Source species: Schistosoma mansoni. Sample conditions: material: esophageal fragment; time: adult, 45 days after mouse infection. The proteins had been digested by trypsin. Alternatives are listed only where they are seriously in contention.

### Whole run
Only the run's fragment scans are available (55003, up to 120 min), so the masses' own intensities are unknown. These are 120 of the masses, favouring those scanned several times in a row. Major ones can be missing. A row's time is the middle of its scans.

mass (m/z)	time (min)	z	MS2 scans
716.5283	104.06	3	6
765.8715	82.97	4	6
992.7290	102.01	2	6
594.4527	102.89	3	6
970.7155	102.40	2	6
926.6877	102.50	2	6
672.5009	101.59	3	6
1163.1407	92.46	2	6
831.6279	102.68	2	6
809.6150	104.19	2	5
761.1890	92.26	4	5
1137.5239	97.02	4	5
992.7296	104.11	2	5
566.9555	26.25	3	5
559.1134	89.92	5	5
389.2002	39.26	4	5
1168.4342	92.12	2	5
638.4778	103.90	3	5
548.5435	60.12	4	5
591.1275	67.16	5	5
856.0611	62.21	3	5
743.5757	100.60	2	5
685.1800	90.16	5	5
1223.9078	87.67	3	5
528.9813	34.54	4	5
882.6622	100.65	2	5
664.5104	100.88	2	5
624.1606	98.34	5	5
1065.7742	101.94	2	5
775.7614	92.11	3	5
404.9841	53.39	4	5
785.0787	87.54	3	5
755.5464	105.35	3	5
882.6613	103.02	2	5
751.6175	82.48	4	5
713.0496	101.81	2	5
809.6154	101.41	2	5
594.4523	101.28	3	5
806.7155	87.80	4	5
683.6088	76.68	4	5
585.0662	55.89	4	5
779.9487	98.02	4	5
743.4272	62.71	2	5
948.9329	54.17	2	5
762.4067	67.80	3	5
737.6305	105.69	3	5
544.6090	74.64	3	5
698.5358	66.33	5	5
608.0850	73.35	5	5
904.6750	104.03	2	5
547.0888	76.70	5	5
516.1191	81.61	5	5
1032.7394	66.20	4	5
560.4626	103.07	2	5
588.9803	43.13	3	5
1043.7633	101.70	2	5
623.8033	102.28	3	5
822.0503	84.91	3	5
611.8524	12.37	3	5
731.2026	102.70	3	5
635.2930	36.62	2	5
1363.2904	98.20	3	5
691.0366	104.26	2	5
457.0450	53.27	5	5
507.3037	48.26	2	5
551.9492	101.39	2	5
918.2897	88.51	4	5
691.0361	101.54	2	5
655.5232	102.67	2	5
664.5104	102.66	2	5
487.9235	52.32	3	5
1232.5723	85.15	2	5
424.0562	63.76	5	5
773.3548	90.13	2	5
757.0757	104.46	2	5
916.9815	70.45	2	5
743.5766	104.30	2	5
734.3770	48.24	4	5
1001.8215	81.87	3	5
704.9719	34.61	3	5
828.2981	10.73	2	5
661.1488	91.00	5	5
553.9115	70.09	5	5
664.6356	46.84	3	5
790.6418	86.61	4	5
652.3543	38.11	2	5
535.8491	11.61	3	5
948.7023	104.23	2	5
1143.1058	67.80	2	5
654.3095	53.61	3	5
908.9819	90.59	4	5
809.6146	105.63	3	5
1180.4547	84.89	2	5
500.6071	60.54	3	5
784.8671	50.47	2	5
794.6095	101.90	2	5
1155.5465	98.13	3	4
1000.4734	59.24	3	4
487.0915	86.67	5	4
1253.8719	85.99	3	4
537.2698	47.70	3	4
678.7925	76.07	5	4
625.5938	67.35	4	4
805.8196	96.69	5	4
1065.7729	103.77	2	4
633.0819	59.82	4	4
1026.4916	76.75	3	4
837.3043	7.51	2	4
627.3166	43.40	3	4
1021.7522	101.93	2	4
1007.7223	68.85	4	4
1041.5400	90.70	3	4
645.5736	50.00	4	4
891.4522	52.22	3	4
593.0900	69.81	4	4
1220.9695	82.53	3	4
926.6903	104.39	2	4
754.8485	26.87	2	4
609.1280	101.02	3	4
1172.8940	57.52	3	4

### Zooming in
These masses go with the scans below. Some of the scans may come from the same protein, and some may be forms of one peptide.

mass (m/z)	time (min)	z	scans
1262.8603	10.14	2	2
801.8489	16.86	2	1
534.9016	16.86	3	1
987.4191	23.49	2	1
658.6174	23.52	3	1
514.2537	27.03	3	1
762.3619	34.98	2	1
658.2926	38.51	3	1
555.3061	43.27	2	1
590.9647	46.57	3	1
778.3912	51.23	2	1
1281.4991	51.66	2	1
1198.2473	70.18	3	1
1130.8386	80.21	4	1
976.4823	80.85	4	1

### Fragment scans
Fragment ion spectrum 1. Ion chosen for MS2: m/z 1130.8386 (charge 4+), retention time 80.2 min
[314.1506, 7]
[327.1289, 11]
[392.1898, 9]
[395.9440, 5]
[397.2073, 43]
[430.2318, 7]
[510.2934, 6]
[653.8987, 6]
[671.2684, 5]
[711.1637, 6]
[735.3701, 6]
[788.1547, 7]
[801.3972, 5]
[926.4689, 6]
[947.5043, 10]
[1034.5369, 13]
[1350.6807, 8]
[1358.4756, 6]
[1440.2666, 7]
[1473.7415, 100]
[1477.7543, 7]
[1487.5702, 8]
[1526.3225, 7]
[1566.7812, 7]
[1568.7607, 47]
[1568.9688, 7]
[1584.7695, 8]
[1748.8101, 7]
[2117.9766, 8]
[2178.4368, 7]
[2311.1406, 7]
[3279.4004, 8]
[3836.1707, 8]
Shortlist: no peptide assigned

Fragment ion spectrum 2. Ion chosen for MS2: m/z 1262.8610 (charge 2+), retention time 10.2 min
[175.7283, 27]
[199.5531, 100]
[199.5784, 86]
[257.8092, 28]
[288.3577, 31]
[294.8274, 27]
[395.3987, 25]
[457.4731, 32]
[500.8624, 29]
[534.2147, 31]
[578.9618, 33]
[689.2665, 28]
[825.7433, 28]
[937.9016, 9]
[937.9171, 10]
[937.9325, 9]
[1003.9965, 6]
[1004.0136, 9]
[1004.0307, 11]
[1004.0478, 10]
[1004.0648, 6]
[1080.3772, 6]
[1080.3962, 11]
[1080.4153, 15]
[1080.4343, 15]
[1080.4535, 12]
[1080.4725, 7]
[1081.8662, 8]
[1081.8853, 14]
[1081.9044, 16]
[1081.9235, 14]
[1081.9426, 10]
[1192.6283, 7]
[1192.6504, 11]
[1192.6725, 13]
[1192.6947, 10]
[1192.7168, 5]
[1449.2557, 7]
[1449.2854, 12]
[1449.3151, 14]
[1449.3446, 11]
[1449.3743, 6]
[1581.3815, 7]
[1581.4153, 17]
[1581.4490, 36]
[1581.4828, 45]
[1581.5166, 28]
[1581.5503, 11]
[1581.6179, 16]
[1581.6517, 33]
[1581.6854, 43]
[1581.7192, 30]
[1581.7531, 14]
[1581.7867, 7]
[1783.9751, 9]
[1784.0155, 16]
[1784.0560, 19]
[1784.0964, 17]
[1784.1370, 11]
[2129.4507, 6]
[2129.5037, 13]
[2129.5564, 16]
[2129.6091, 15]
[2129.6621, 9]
Shortlist: no peptide assigned

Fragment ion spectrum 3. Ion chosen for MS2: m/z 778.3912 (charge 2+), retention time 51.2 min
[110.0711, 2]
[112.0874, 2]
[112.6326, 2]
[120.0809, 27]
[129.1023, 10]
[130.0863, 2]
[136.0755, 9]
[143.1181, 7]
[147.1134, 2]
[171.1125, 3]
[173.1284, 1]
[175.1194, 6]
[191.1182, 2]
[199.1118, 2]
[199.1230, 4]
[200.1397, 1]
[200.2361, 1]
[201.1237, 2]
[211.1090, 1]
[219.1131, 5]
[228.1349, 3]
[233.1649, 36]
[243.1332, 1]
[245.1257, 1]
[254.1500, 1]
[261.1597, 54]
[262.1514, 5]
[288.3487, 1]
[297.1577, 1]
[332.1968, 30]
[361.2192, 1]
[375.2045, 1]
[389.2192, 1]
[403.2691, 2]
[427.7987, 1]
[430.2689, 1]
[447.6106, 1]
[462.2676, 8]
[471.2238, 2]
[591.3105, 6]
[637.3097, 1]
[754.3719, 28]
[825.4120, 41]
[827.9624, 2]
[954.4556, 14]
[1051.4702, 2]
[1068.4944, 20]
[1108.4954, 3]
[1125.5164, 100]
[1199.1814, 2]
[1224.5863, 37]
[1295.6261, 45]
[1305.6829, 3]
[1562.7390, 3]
Shortlist:
  LFAVGNEAYETVSR - secure
From: Translation initiation factor eIF2B subunit beta (A0A3Q0KCL1)
Identified fragments: 175.1194 is y1; 262.1514 is y2; 361.2192 is y3; 462.2676 is y4; 591.3105 is y5; 754.3719 is y6; 825.4120 is y7; 954.4556 is y8; 1068.4944 is y9; 1125.5164 is y10; 1224.5863 is y11; 1295.6261 is y12; 261.1597 is b2; 332.1968 is b3; 245.1257 is y2-NH3; 1051.4702 is y9-NH3; 1108.4954 is y10-NH3; 233.1649 is a2; 143.1181 is internal AV-CO; 171.1125 is internal AV; 173.1284 is internal TV-CO; 191.1182 is internal FA-CO; 201.1237 is internal TV; 219.1131 is internal FA; 228.1349 is internal AVG; 375.2045 is internal FAVG; 112.0874 is imm(R-NH3); 120.0809 is imm(F); 136.0755 is imm(Y)

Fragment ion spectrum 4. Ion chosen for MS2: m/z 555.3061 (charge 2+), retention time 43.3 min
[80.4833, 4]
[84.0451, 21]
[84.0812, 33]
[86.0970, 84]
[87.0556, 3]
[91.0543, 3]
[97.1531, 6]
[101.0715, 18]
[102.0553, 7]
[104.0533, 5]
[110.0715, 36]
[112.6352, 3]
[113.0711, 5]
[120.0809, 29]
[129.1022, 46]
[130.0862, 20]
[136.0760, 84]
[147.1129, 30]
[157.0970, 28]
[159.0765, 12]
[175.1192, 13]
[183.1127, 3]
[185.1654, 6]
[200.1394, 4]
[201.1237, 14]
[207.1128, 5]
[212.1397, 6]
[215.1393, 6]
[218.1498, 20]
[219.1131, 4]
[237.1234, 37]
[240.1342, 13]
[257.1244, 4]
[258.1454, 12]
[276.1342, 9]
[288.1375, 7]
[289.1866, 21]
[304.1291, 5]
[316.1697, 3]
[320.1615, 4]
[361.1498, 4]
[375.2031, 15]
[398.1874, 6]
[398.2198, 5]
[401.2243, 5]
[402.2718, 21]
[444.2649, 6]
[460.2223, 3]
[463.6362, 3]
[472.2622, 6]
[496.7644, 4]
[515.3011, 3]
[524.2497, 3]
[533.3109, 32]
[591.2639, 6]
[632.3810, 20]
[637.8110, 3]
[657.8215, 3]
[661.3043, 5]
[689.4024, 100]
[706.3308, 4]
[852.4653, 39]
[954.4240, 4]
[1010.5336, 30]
Shortlist:
  VGTYGVMLAAK - secure
From: Translation initiation factor eIF2B subunit beta (A0A3Q0KCL1)
Identified fragments: 147.1129 is y1; 218.1498 is y2; 289.1866 is y3; 402.2718 is y4; 533.3109 is y5; 632.3810 is y6; 689.4024 is y7; 852.4653 is y8; 1010.5336 is y10; 157.0970 is b2; 258.1454 is b3; 130.0862 is y1-NH3; 200.1394 is y2-H2O; 201.1237 is y2-NH3; 496.7644 is y10-H2O 2+; 240.1342 is b3-H2O; 460.2223 is b5-H2O; 129.1022 is a2; 159.0765 is internal GT; 288.1375 is internal GVM; 316.1697 is internal MLA; 320.1615 is internal YGV; 401.2243 is internal GVML; 84.0812 is imm(K-NH3); 86.0970 is imm(L/I); 104.0533 is imm(M); 136.0760 is imm(Y)

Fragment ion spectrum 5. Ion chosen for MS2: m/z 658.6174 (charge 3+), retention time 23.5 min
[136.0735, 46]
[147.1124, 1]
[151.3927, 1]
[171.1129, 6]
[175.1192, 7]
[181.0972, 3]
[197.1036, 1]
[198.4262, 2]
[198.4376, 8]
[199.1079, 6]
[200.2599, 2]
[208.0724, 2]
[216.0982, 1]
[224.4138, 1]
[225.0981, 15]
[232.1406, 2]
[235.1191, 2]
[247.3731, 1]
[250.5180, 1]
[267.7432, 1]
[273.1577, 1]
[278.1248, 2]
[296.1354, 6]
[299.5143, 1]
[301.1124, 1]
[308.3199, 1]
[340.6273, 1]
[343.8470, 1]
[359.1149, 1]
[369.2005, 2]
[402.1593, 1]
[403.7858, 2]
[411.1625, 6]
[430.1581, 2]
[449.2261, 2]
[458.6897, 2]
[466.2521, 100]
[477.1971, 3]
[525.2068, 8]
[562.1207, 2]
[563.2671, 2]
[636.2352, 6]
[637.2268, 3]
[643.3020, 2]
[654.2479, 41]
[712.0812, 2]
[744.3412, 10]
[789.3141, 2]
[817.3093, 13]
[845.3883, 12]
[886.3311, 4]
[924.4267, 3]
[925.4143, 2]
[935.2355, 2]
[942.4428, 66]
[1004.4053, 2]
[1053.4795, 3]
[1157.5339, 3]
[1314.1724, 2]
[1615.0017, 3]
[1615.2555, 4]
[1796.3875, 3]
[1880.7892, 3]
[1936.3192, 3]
Shortlist:
  SHADNEYSQPTYDPHGR - secure
From: RRM domain-containing protein (c6969_g1_i1, A0A146MGA5)
Identified fragments: 175.1192 is y1; 232.1406 is y2; 369.2005 is y3; 466.2521 is y4; 744.3412 is y6; 845.3883 is y7; 942.4428 is y8; 1157.5339 is y10; 225.0981 is b2; 296.1354 is b3; 411.1625 is b4; 525.2068 is b5; 654.2479 is b6; 817.3093 is b7; 449.2261 is y4-NH3; 563.2671 is y5-H2O; 924.4267 is y8-H2O; 925.4143 is y8-NH3; 1053.4795 is y9-NH3; 278.1248 is b3-H2O; 636.2352 is b6-H2O; 637.2268 is b6-NH3; 886.3311 is b8-H2O; 197.1036 is a2; 789.3141 is a7; 171.1129 is internal PT-CO; 181.0972 is internal PT-H2O; 199.1079 is internal PT; 216.0982 is internal SQ; 235.1191 is internal PH; 301.1124 is internal ADN; 430.1581 is internal ADNE; 477.1971 is internal PTYD; 136.0735 is imm(Y)

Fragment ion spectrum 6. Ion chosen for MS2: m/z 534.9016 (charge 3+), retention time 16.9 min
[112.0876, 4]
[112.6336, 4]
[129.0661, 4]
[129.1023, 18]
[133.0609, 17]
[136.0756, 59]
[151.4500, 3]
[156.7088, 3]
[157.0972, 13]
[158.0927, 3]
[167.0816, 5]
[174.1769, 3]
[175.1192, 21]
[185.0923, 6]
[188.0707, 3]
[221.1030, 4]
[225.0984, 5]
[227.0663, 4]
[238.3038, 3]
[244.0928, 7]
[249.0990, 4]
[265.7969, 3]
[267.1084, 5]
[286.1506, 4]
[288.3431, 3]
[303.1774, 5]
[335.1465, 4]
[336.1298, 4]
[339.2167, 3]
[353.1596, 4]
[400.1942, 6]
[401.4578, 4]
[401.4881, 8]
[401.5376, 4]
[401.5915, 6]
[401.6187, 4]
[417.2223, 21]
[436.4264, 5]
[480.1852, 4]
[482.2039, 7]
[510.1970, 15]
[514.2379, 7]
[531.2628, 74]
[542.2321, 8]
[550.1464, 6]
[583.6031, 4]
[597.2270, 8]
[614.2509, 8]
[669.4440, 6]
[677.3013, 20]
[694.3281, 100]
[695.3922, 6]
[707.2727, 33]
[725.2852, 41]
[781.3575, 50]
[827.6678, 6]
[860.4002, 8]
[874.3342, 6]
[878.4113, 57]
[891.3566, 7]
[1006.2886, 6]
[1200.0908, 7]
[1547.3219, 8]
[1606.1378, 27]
Shortlist:
  DQEHSQPSYNNQR - secure
From: RRM domain-containing protein (c6969_g1_i1, A0A146MGA5)
Identified fragments: 175.1192 is y1; 303.1774 is y2; 417.2223 is y3; 531.2628 is y4; 694.3281 is y5; 781.3575 is y6; 878.4113 is y7; 244.0928 is b2; 510.1970 is b4; 597.2270 is b5; 725.2852 is b6; 158.0927 is y1-NH3; 286.1506 is y2-NH3; 400.1942 is y3-NH3; 514.2379 is y4-NH3; 677.3013 is y5-NH3; 860.4002 is y7-H2O; 227.0663 is b2-NH3; 707.2727 is b6-H2O; 891.3566 is b8-H2O; 157.0972 is internal PS-CO; 167.0816 is internal PS-H2O; 185.0923 is internal PS; 225.0984 is internal HS; 249.0990 is internal EH-H2O; 267.1084 is internal EH; 335.1465 is internal HSQ-H2O; 353.1596 is internal HSQ; 112.0876 is imm(R-NH3); 136.0756 is imm(Y)

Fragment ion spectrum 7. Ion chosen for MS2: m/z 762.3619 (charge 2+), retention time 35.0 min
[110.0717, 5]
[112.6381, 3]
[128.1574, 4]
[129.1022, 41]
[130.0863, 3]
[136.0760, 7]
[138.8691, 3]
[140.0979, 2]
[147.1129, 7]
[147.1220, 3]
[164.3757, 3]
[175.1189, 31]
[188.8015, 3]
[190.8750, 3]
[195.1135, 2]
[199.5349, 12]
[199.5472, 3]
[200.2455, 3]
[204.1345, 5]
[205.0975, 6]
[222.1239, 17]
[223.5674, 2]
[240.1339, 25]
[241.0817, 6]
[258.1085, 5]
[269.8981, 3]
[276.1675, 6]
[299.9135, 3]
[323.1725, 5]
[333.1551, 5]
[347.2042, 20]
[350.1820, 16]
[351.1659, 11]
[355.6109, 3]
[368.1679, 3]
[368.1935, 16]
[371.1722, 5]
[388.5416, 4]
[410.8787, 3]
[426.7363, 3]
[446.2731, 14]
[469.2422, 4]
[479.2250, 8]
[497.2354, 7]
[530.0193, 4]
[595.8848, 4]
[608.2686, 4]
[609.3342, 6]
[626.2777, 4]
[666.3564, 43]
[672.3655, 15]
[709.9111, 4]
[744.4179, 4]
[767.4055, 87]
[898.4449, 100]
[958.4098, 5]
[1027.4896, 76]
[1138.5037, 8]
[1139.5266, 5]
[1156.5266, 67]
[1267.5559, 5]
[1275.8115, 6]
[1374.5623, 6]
Shortlist:
  [-17.0265]-QKQEEMTGYVATR - secure
From: mitogen-activated protein kinase (A0A3Q0KM47)
Identified fragments: 175.1189 is y1; 276.1675 is y2; 347.2042 is y3; 446.2731 is y4; 609.3342 is y5; 666.3564 is y6; 767.4055 is y7; 898.4449 is y8; 1027.4896 is y9; 1156.5266 is y10; 240.1339 is b2; 368.1935 is b3; 497.2354 is b4; 626.2777 is b5; 1267.5559 is y11-NH3; 222.1239 is b2-H2O; 350.1820 is b3-H2O; 351.1659 is b3-NH3; 479.2250 is b4-H2O; 608.2686 is b5-H2O; 469.2422 is a4; 258.1085 is internal QE; 136.0760 is imm(Y)

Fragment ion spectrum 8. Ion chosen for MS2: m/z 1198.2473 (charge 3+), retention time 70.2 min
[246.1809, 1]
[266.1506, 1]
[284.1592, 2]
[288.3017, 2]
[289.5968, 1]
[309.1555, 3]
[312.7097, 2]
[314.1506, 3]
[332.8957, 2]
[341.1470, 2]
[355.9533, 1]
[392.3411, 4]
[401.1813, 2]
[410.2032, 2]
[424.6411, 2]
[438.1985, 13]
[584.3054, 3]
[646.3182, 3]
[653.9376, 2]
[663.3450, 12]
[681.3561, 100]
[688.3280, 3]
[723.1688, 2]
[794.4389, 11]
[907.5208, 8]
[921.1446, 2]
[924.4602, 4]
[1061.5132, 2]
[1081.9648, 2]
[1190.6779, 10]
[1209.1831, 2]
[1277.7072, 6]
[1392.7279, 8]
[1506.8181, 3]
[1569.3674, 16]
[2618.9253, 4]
Shortlist:
  STPSFSVQPTANPSDSSPNWLDSPSVILPPNEPK - uncertain
From: Translation initiation factor eIF2B subunit beta (A0A3Q0KCL1), if the peptide is right
Identified fragments: 584.3054 is y5; 681.3561 is y6; 794.4389 is y7; 907.5208 is y8; 1190.6779 is y11; 1277.7072 is y12; 1392.7279 is y13; 663.3450 is y6-H2O; 688.3280 is b7-H2O; 266.1506 is internal PSV-H2O; 284.1592 is internal PSV; 309.1555 is internal PPN; 341.1470 is internal PNE; 438.1985 is internal PPNE; 646.3182 is internal PSFSVQ

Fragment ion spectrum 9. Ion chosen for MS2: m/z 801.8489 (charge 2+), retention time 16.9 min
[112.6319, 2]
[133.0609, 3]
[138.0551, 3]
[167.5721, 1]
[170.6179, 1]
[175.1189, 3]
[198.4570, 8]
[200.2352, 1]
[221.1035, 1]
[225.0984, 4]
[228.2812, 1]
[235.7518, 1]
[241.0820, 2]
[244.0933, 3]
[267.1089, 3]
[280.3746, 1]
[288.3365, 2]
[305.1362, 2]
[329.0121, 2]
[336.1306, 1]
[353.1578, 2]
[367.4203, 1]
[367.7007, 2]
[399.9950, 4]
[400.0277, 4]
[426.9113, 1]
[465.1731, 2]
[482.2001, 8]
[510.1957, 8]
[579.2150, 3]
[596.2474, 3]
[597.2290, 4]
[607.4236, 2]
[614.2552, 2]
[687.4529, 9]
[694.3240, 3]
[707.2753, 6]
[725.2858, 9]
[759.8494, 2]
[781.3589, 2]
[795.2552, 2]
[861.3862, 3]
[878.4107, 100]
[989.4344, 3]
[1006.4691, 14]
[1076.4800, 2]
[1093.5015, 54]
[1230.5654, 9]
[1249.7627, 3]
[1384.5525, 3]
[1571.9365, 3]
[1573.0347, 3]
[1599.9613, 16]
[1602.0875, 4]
The same neutral mass as scan 6, at another charge and at about the same time. Shared peaks include that scan's b2, b4, b5, b6, y1, y5, y6 and y7.
Shortlist:
  DQEHSQPSYNNQR - secure
From: RRM domain-containing protein (c6969_g1_i1, A0A146MGA5)
Identified fragments: 175.1189 is y1; 694.3240 is y5; 781.3589 is y6; 878.4107 is y7; 1006.4691 is y8; 1093.5015 is y9; 1230.5654 is y10; 244.0933 is b2; 510.1957 is b4; 597.2290 is b5; 725.2858 is b6; 861.3862 is y7-NH3; 989.4344 is y8-NH3; 1076.4800 is y9-NH3; 579.2150 is b5-H2O; 707.2753 is b6-H2O; 482.2001 is a4; 225.0984 is internal HS; 267.1089 is internal EH; 353.1578 is internal HSQ

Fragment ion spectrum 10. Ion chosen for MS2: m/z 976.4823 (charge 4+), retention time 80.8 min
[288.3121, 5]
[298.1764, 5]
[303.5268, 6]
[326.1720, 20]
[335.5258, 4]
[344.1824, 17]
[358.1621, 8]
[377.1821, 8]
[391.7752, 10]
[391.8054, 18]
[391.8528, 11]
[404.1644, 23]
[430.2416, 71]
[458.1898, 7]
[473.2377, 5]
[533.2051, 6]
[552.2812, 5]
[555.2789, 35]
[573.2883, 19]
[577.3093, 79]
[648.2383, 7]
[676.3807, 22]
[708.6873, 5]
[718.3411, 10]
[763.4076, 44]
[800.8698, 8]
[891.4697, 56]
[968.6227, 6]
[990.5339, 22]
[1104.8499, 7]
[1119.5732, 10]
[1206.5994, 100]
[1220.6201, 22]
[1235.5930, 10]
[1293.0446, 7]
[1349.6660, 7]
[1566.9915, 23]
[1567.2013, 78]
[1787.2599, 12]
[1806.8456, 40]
Shortlist:
  [+42.0106]-SLTQTYQSGQVTSLAVYNLPSSADETEVQSVFPSAR - probable
From: RRM domain-containing protein (c6969_g1_i1, A0A146MGA5)
Identified fragments: 430.2416 is y4; 577.3093 is y5; 676.3807 is y6; 763.4076 is y7; 891.4697 is y8; 990.5339 is y9; 1119.5732 is y10; 1220.6201 is y11; 1349.6660 is y12; 1806.8456 is y17; 344.1824 is b3; 573.2883 is b5; 1235.5930 is b11; 326.1720 is b3-H2O; 555.2789 is b5-H2O; 718.3411 is b6-H2O; 298.1764 is internal LPS; 377.1821 is internal VYN; 458.1898 is internal PSSAD

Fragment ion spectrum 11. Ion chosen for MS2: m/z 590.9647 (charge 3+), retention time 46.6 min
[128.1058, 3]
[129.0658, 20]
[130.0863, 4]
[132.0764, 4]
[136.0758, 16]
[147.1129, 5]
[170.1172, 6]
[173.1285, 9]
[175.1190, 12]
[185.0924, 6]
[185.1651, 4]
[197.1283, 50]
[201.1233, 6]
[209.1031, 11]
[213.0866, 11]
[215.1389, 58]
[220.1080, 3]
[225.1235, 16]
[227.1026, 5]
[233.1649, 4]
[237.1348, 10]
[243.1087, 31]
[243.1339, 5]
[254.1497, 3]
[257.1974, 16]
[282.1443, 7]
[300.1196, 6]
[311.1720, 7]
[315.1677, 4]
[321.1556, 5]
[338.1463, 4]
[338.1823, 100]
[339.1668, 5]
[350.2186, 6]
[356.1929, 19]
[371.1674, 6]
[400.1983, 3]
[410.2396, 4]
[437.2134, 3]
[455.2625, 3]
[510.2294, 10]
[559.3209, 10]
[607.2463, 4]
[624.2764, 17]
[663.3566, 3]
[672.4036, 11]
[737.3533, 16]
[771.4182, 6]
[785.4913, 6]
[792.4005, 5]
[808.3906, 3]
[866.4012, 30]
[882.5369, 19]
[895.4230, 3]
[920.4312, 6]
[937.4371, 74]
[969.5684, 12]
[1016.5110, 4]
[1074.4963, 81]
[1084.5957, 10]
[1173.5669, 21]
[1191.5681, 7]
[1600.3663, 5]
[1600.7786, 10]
Shortlist:
  EIGGQLVHAELNGDYR - secure
From: RRM domain-containing protein (c6969_g1_i1, A0A146MGA5)
Identified fragments: 175.1190 is y1; 338.1823 is y2; 510.2294 is y4; 624.2764 is y5; 737.3533 is y6; 866.4012 is y7; 937.4371 is y8; 1074.4963 is y9; 1173.5669 is y10; 243.1339 is b2; 321.1556 is y2-NH3; 607.2463 is y5-NH3; 225.1235 is b2-H2O; 282.1443 is b3-H2O; 339.1668 is b4-H2O; 1016.5110 is b10-H2O; 215.1389 is a2; 209.1031 is internal HA; 237.1348 is internal VH; 243.1087 is internal GGQ; 338.1463 is internal HAE; 350.2186 is internal LVH; 356.1929 is internal IGGQ; 437.2134 is internal VHAE; 136.0758 is imm(Y)

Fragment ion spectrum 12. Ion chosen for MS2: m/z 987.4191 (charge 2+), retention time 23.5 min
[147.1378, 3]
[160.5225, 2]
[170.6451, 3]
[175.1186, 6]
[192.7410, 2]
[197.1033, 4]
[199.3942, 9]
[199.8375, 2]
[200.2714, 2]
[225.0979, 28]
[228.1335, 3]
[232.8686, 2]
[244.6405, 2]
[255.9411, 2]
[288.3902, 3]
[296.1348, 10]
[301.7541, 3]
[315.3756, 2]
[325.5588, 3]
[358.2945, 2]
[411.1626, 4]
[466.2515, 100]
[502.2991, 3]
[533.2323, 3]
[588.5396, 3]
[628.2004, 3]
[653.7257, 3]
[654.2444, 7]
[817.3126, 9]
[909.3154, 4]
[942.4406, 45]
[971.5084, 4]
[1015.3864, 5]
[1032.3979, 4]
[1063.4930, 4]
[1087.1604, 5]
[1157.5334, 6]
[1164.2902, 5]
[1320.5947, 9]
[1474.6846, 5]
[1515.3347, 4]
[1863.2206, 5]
Same neutral mass as scan 5, in a different charge state and at about the same time. The peaks in common include scan 5's b3, b4, b6, b7, y1, y4, y8 and y10.
Shortlist:
  SHADNEYSQPTYDPHGR - secure
From: RRM domain-containing protein (c6969_g1_i1, A0A146MGA5)
Identified fragments: 175.1186 is y1; 466.2515 is y4; 942.4406 is y8; 1157.5334 is y10; 1320.5947 is y11; 225.0979 is b2; 296.1348 is b3; 411.1626 is b4; 654.2444 is b6; 817.3126 is b7; 1032.3979 is b9; 197.1033 is a2

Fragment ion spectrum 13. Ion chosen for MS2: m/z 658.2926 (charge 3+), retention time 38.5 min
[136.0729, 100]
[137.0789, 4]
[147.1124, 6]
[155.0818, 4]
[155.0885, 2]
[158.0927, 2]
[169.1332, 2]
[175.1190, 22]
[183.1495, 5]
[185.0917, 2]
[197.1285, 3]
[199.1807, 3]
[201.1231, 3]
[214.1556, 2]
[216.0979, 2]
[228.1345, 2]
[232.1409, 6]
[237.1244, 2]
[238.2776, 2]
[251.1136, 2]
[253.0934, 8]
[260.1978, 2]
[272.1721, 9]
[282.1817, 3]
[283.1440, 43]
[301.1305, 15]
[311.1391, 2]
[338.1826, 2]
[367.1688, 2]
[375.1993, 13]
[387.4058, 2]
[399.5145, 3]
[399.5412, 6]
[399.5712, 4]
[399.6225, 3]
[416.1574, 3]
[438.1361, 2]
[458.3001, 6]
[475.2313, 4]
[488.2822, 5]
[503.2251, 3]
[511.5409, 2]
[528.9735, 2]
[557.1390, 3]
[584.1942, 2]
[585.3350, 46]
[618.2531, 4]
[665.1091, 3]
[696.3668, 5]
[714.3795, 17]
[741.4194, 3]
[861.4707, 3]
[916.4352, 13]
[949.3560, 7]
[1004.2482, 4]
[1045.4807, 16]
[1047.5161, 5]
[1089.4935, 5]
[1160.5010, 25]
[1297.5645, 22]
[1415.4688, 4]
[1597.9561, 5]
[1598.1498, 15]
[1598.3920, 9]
Shortlist:
  YFTTYHDESDEPIAER - secure
From: mitogen-activated protein kinase (A0A3Q0KM47)
Identified fragments: 175.1190 is y1; 375.1993 is y3; 488.2822 is y4; 585.3350 is y5; 714.3795 is y6; 916.4352 is y8; 1045.4807 is y9; 1160.5010 is y10; 1297.5645 is y11; 311.1391 is b2; 158.0927 is y1-NH3; 696.3668 is y6-H2O; 283.1440 is a2; 253.0934 is internal HD; 282.1817 is internal PIA; 301.1305 is internal YH; 416.1574 is internal YHD; 503.2251 is internal TTYH

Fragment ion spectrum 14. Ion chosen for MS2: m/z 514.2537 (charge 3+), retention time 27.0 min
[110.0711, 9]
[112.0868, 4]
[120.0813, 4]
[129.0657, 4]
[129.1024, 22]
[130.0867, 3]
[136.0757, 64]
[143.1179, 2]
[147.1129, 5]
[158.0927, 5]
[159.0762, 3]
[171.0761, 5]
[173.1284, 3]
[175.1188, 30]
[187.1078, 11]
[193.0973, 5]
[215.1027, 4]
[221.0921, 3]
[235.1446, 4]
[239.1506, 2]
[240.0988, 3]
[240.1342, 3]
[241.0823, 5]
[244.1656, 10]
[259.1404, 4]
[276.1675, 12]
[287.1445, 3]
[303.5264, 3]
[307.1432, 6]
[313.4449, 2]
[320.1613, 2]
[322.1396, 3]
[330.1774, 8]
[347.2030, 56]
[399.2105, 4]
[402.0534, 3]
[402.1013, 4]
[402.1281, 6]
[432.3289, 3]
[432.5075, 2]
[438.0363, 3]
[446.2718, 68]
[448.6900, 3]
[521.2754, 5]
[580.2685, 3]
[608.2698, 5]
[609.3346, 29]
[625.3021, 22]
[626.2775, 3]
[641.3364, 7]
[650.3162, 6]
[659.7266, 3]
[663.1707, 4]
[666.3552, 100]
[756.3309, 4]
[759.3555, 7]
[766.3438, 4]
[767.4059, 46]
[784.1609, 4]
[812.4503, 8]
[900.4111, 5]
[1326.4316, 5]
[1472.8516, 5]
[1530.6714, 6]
Against scan 7, the neutral mass is about 17.03 Da heavier. Shared peaks include that scan's y1, y2, y3, y4, y5, y6 and y7.
Shortlist:
  QKQEEMTGYVATR - secure
From: mitogen-activated protein kinase (A0A3Q0KM47)
Identified fragments: 175.1188 is y1; 276.1675 is y2; 347.2030 is y3; 446.2718 is y4; 609.3346 is y5; 666.3552 is y6; 767.4059 is y7; 158.0927 is y1-NH3; 259.1404 is y2-NH3; 330.1774 is y3-NH3; 239.1506 is b2-H2O; 240.1342 is b2-NH3; 626.2775 is b5-NH3; 756.3309 is b6-H2O; 159.0762 is internal TG; 193.0973 is internal GY-CO; 221.0921 is internal GY; 320.1613 is internal GYV; 322.1396 is internal TGY; 112.0868 is imm(R-NH3); 136.0757 is imm(Y)

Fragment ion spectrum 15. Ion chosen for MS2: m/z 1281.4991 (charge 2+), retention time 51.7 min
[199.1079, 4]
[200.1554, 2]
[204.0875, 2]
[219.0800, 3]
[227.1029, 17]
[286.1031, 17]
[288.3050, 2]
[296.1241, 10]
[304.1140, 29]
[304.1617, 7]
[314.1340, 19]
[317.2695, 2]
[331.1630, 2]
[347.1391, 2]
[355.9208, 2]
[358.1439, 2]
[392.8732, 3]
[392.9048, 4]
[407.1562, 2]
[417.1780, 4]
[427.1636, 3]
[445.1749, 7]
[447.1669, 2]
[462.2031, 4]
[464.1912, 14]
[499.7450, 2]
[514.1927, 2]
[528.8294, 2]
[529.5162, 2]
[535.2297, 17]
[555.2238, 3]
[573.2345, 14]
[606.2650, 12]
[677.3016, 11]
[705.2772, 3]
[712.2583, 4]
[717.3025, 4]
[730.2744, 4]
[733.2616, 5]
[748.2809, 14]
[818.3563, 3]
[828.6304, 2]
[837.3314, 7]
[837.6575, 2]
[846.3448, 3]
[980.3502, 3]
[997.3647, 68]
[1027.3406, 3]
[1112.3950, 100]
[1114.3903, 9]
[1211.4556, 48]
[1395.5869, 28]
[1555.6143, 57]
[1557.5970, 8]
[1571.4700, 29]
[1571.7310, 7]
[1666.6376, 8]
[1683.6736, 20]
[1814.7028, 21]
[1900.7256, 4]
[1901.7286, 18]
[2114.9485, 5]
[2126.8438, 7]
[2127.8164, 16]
Shortlist:
  STDMPESMQC[+57.0215]IAVDC[+57.0215]C[+57.0215]AAAC[+57.0215]ER - secure
From: Dynein light chain (A0A5K4FAR3)
Identified fragments: 304.1617 is y2; 464.1912 is y3; 535.2297 is y4; 606.2650 is y5; 677.3016 is y6; 837.3314 is y7; 997.3647 is y8; 1112.3950 is y9; 1211.4556 is y10; 1395.5869 is y12; 1555.6143 is y13; 1683.6736 is y14; 1814.7028 is y15; 1901.7286 is y16; 2127.8164 is y18; 304.1140 is b3; 748.2809 is b7; 447.1669 is y3-NH3; 980.3502 is y8-NH3; 1666.6376 is y14-NH3; 286.1031 is b3-H2O; 514.1927 is b5-H2O; 730.2744 is b7-H2O; 199.1079 is internal PE-CO; 219.0800 is internal SM; 227.1029 is internal PE; 296.1241 is internal PES-H2O; 314.1340 is internal PES; 347.1391 is internal SMQ; 358.1439 is internal MPE; 445.1749 is internal TDMP; 573.2345 is internal PESMQ; 733.2616 is internal PESMQC[+57.0215]

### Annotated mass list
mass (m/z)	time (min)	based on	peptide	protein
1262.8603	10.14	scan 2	unknown	-
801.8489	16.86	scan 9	DQEHSQPSYNNQR	RRM domain-containing protein (A0A146MGA5)
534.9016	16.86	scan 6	DQEHSQPSYNNQR	RRM domain-containing protein (A0A146MGA5)
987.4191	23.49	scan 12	SHADNEYSQPTYDPHGR	RRM domain-containing protein (A0A146MGA5)
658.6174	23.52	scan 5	SHADNEYSQPTYDPHGR	RRM domain-containing protein (A0A146MGA5)
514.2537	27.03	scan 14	QKQEEMTGYVATR	mitogen-activated protein kinase (A0A3Q0KM47)
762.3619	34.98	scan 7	[-17.0265]-QKQEEMTGYVATR	mitogen-activated protein kinase (A0A3Q0KM47)
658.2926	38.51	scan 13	YFTTYHDESDEPIAER	mitogen-activated protein kinase (A0A3Q0KM47)
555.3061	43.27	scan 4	VGTYGVMLAAK	Translation initiation factor eIF2B subunit beta (A0A3Q0KCL1)
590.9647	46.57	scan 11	EIGGQLVHAELNGDYR	RRM domain-containing protein (A0A146MGA5)
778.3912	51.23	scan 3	LFAVGNEAYETVSR	Translation initiation factor eIF2B subunit beta (A0A3Q0KCL1)
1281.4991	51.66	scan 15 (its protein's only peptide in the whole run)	STDMPESMQC[+57.0215]IAVDC[+57.0215]C[+57.0215]AAAC[+57.0215]ER	Dynein light chain (A0A5K4FAR3) (rests on one peptide)
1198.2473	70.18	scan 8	STPSFSVQPTANPSDSSPNWLDSPSVILPPNEPK (uncertain)	Translation initiation factor eIF2B subunit beta (A0A3Q0KCL1), if the peptide is right
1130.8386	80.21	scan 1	unknown	-
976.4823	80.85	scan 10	[+42.0106]-SLTQTYQSGQVTSLAVYNLPSSADETEVQSVFPSAR	RRM domain-containing protein (A0A146MGA5)

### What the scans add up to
- Scans 3 and 4: 2 peptides of Translation initiation factor eIF2B subunit beta (A0A3Q0KCL1). These scans cover residues 93-106 and 233-243 of its 368 residues. Scan 8 may belong here too.
- Scans 5, 6, 9, 10, 11 and 12: 4 peptides of RRM domain-containing protein (c6969_g1_i1, A0A146MGA5). These scans cover residues 6-41, 81-96, 119-135 and 219-231 of its 376 residues.
- Scans 7, 13 and 14: 2 peptides of mitogen-activated protein kinase (A0A3Q0KM47). These scans cover residues 177-189 and 310-325 of its 370 residues.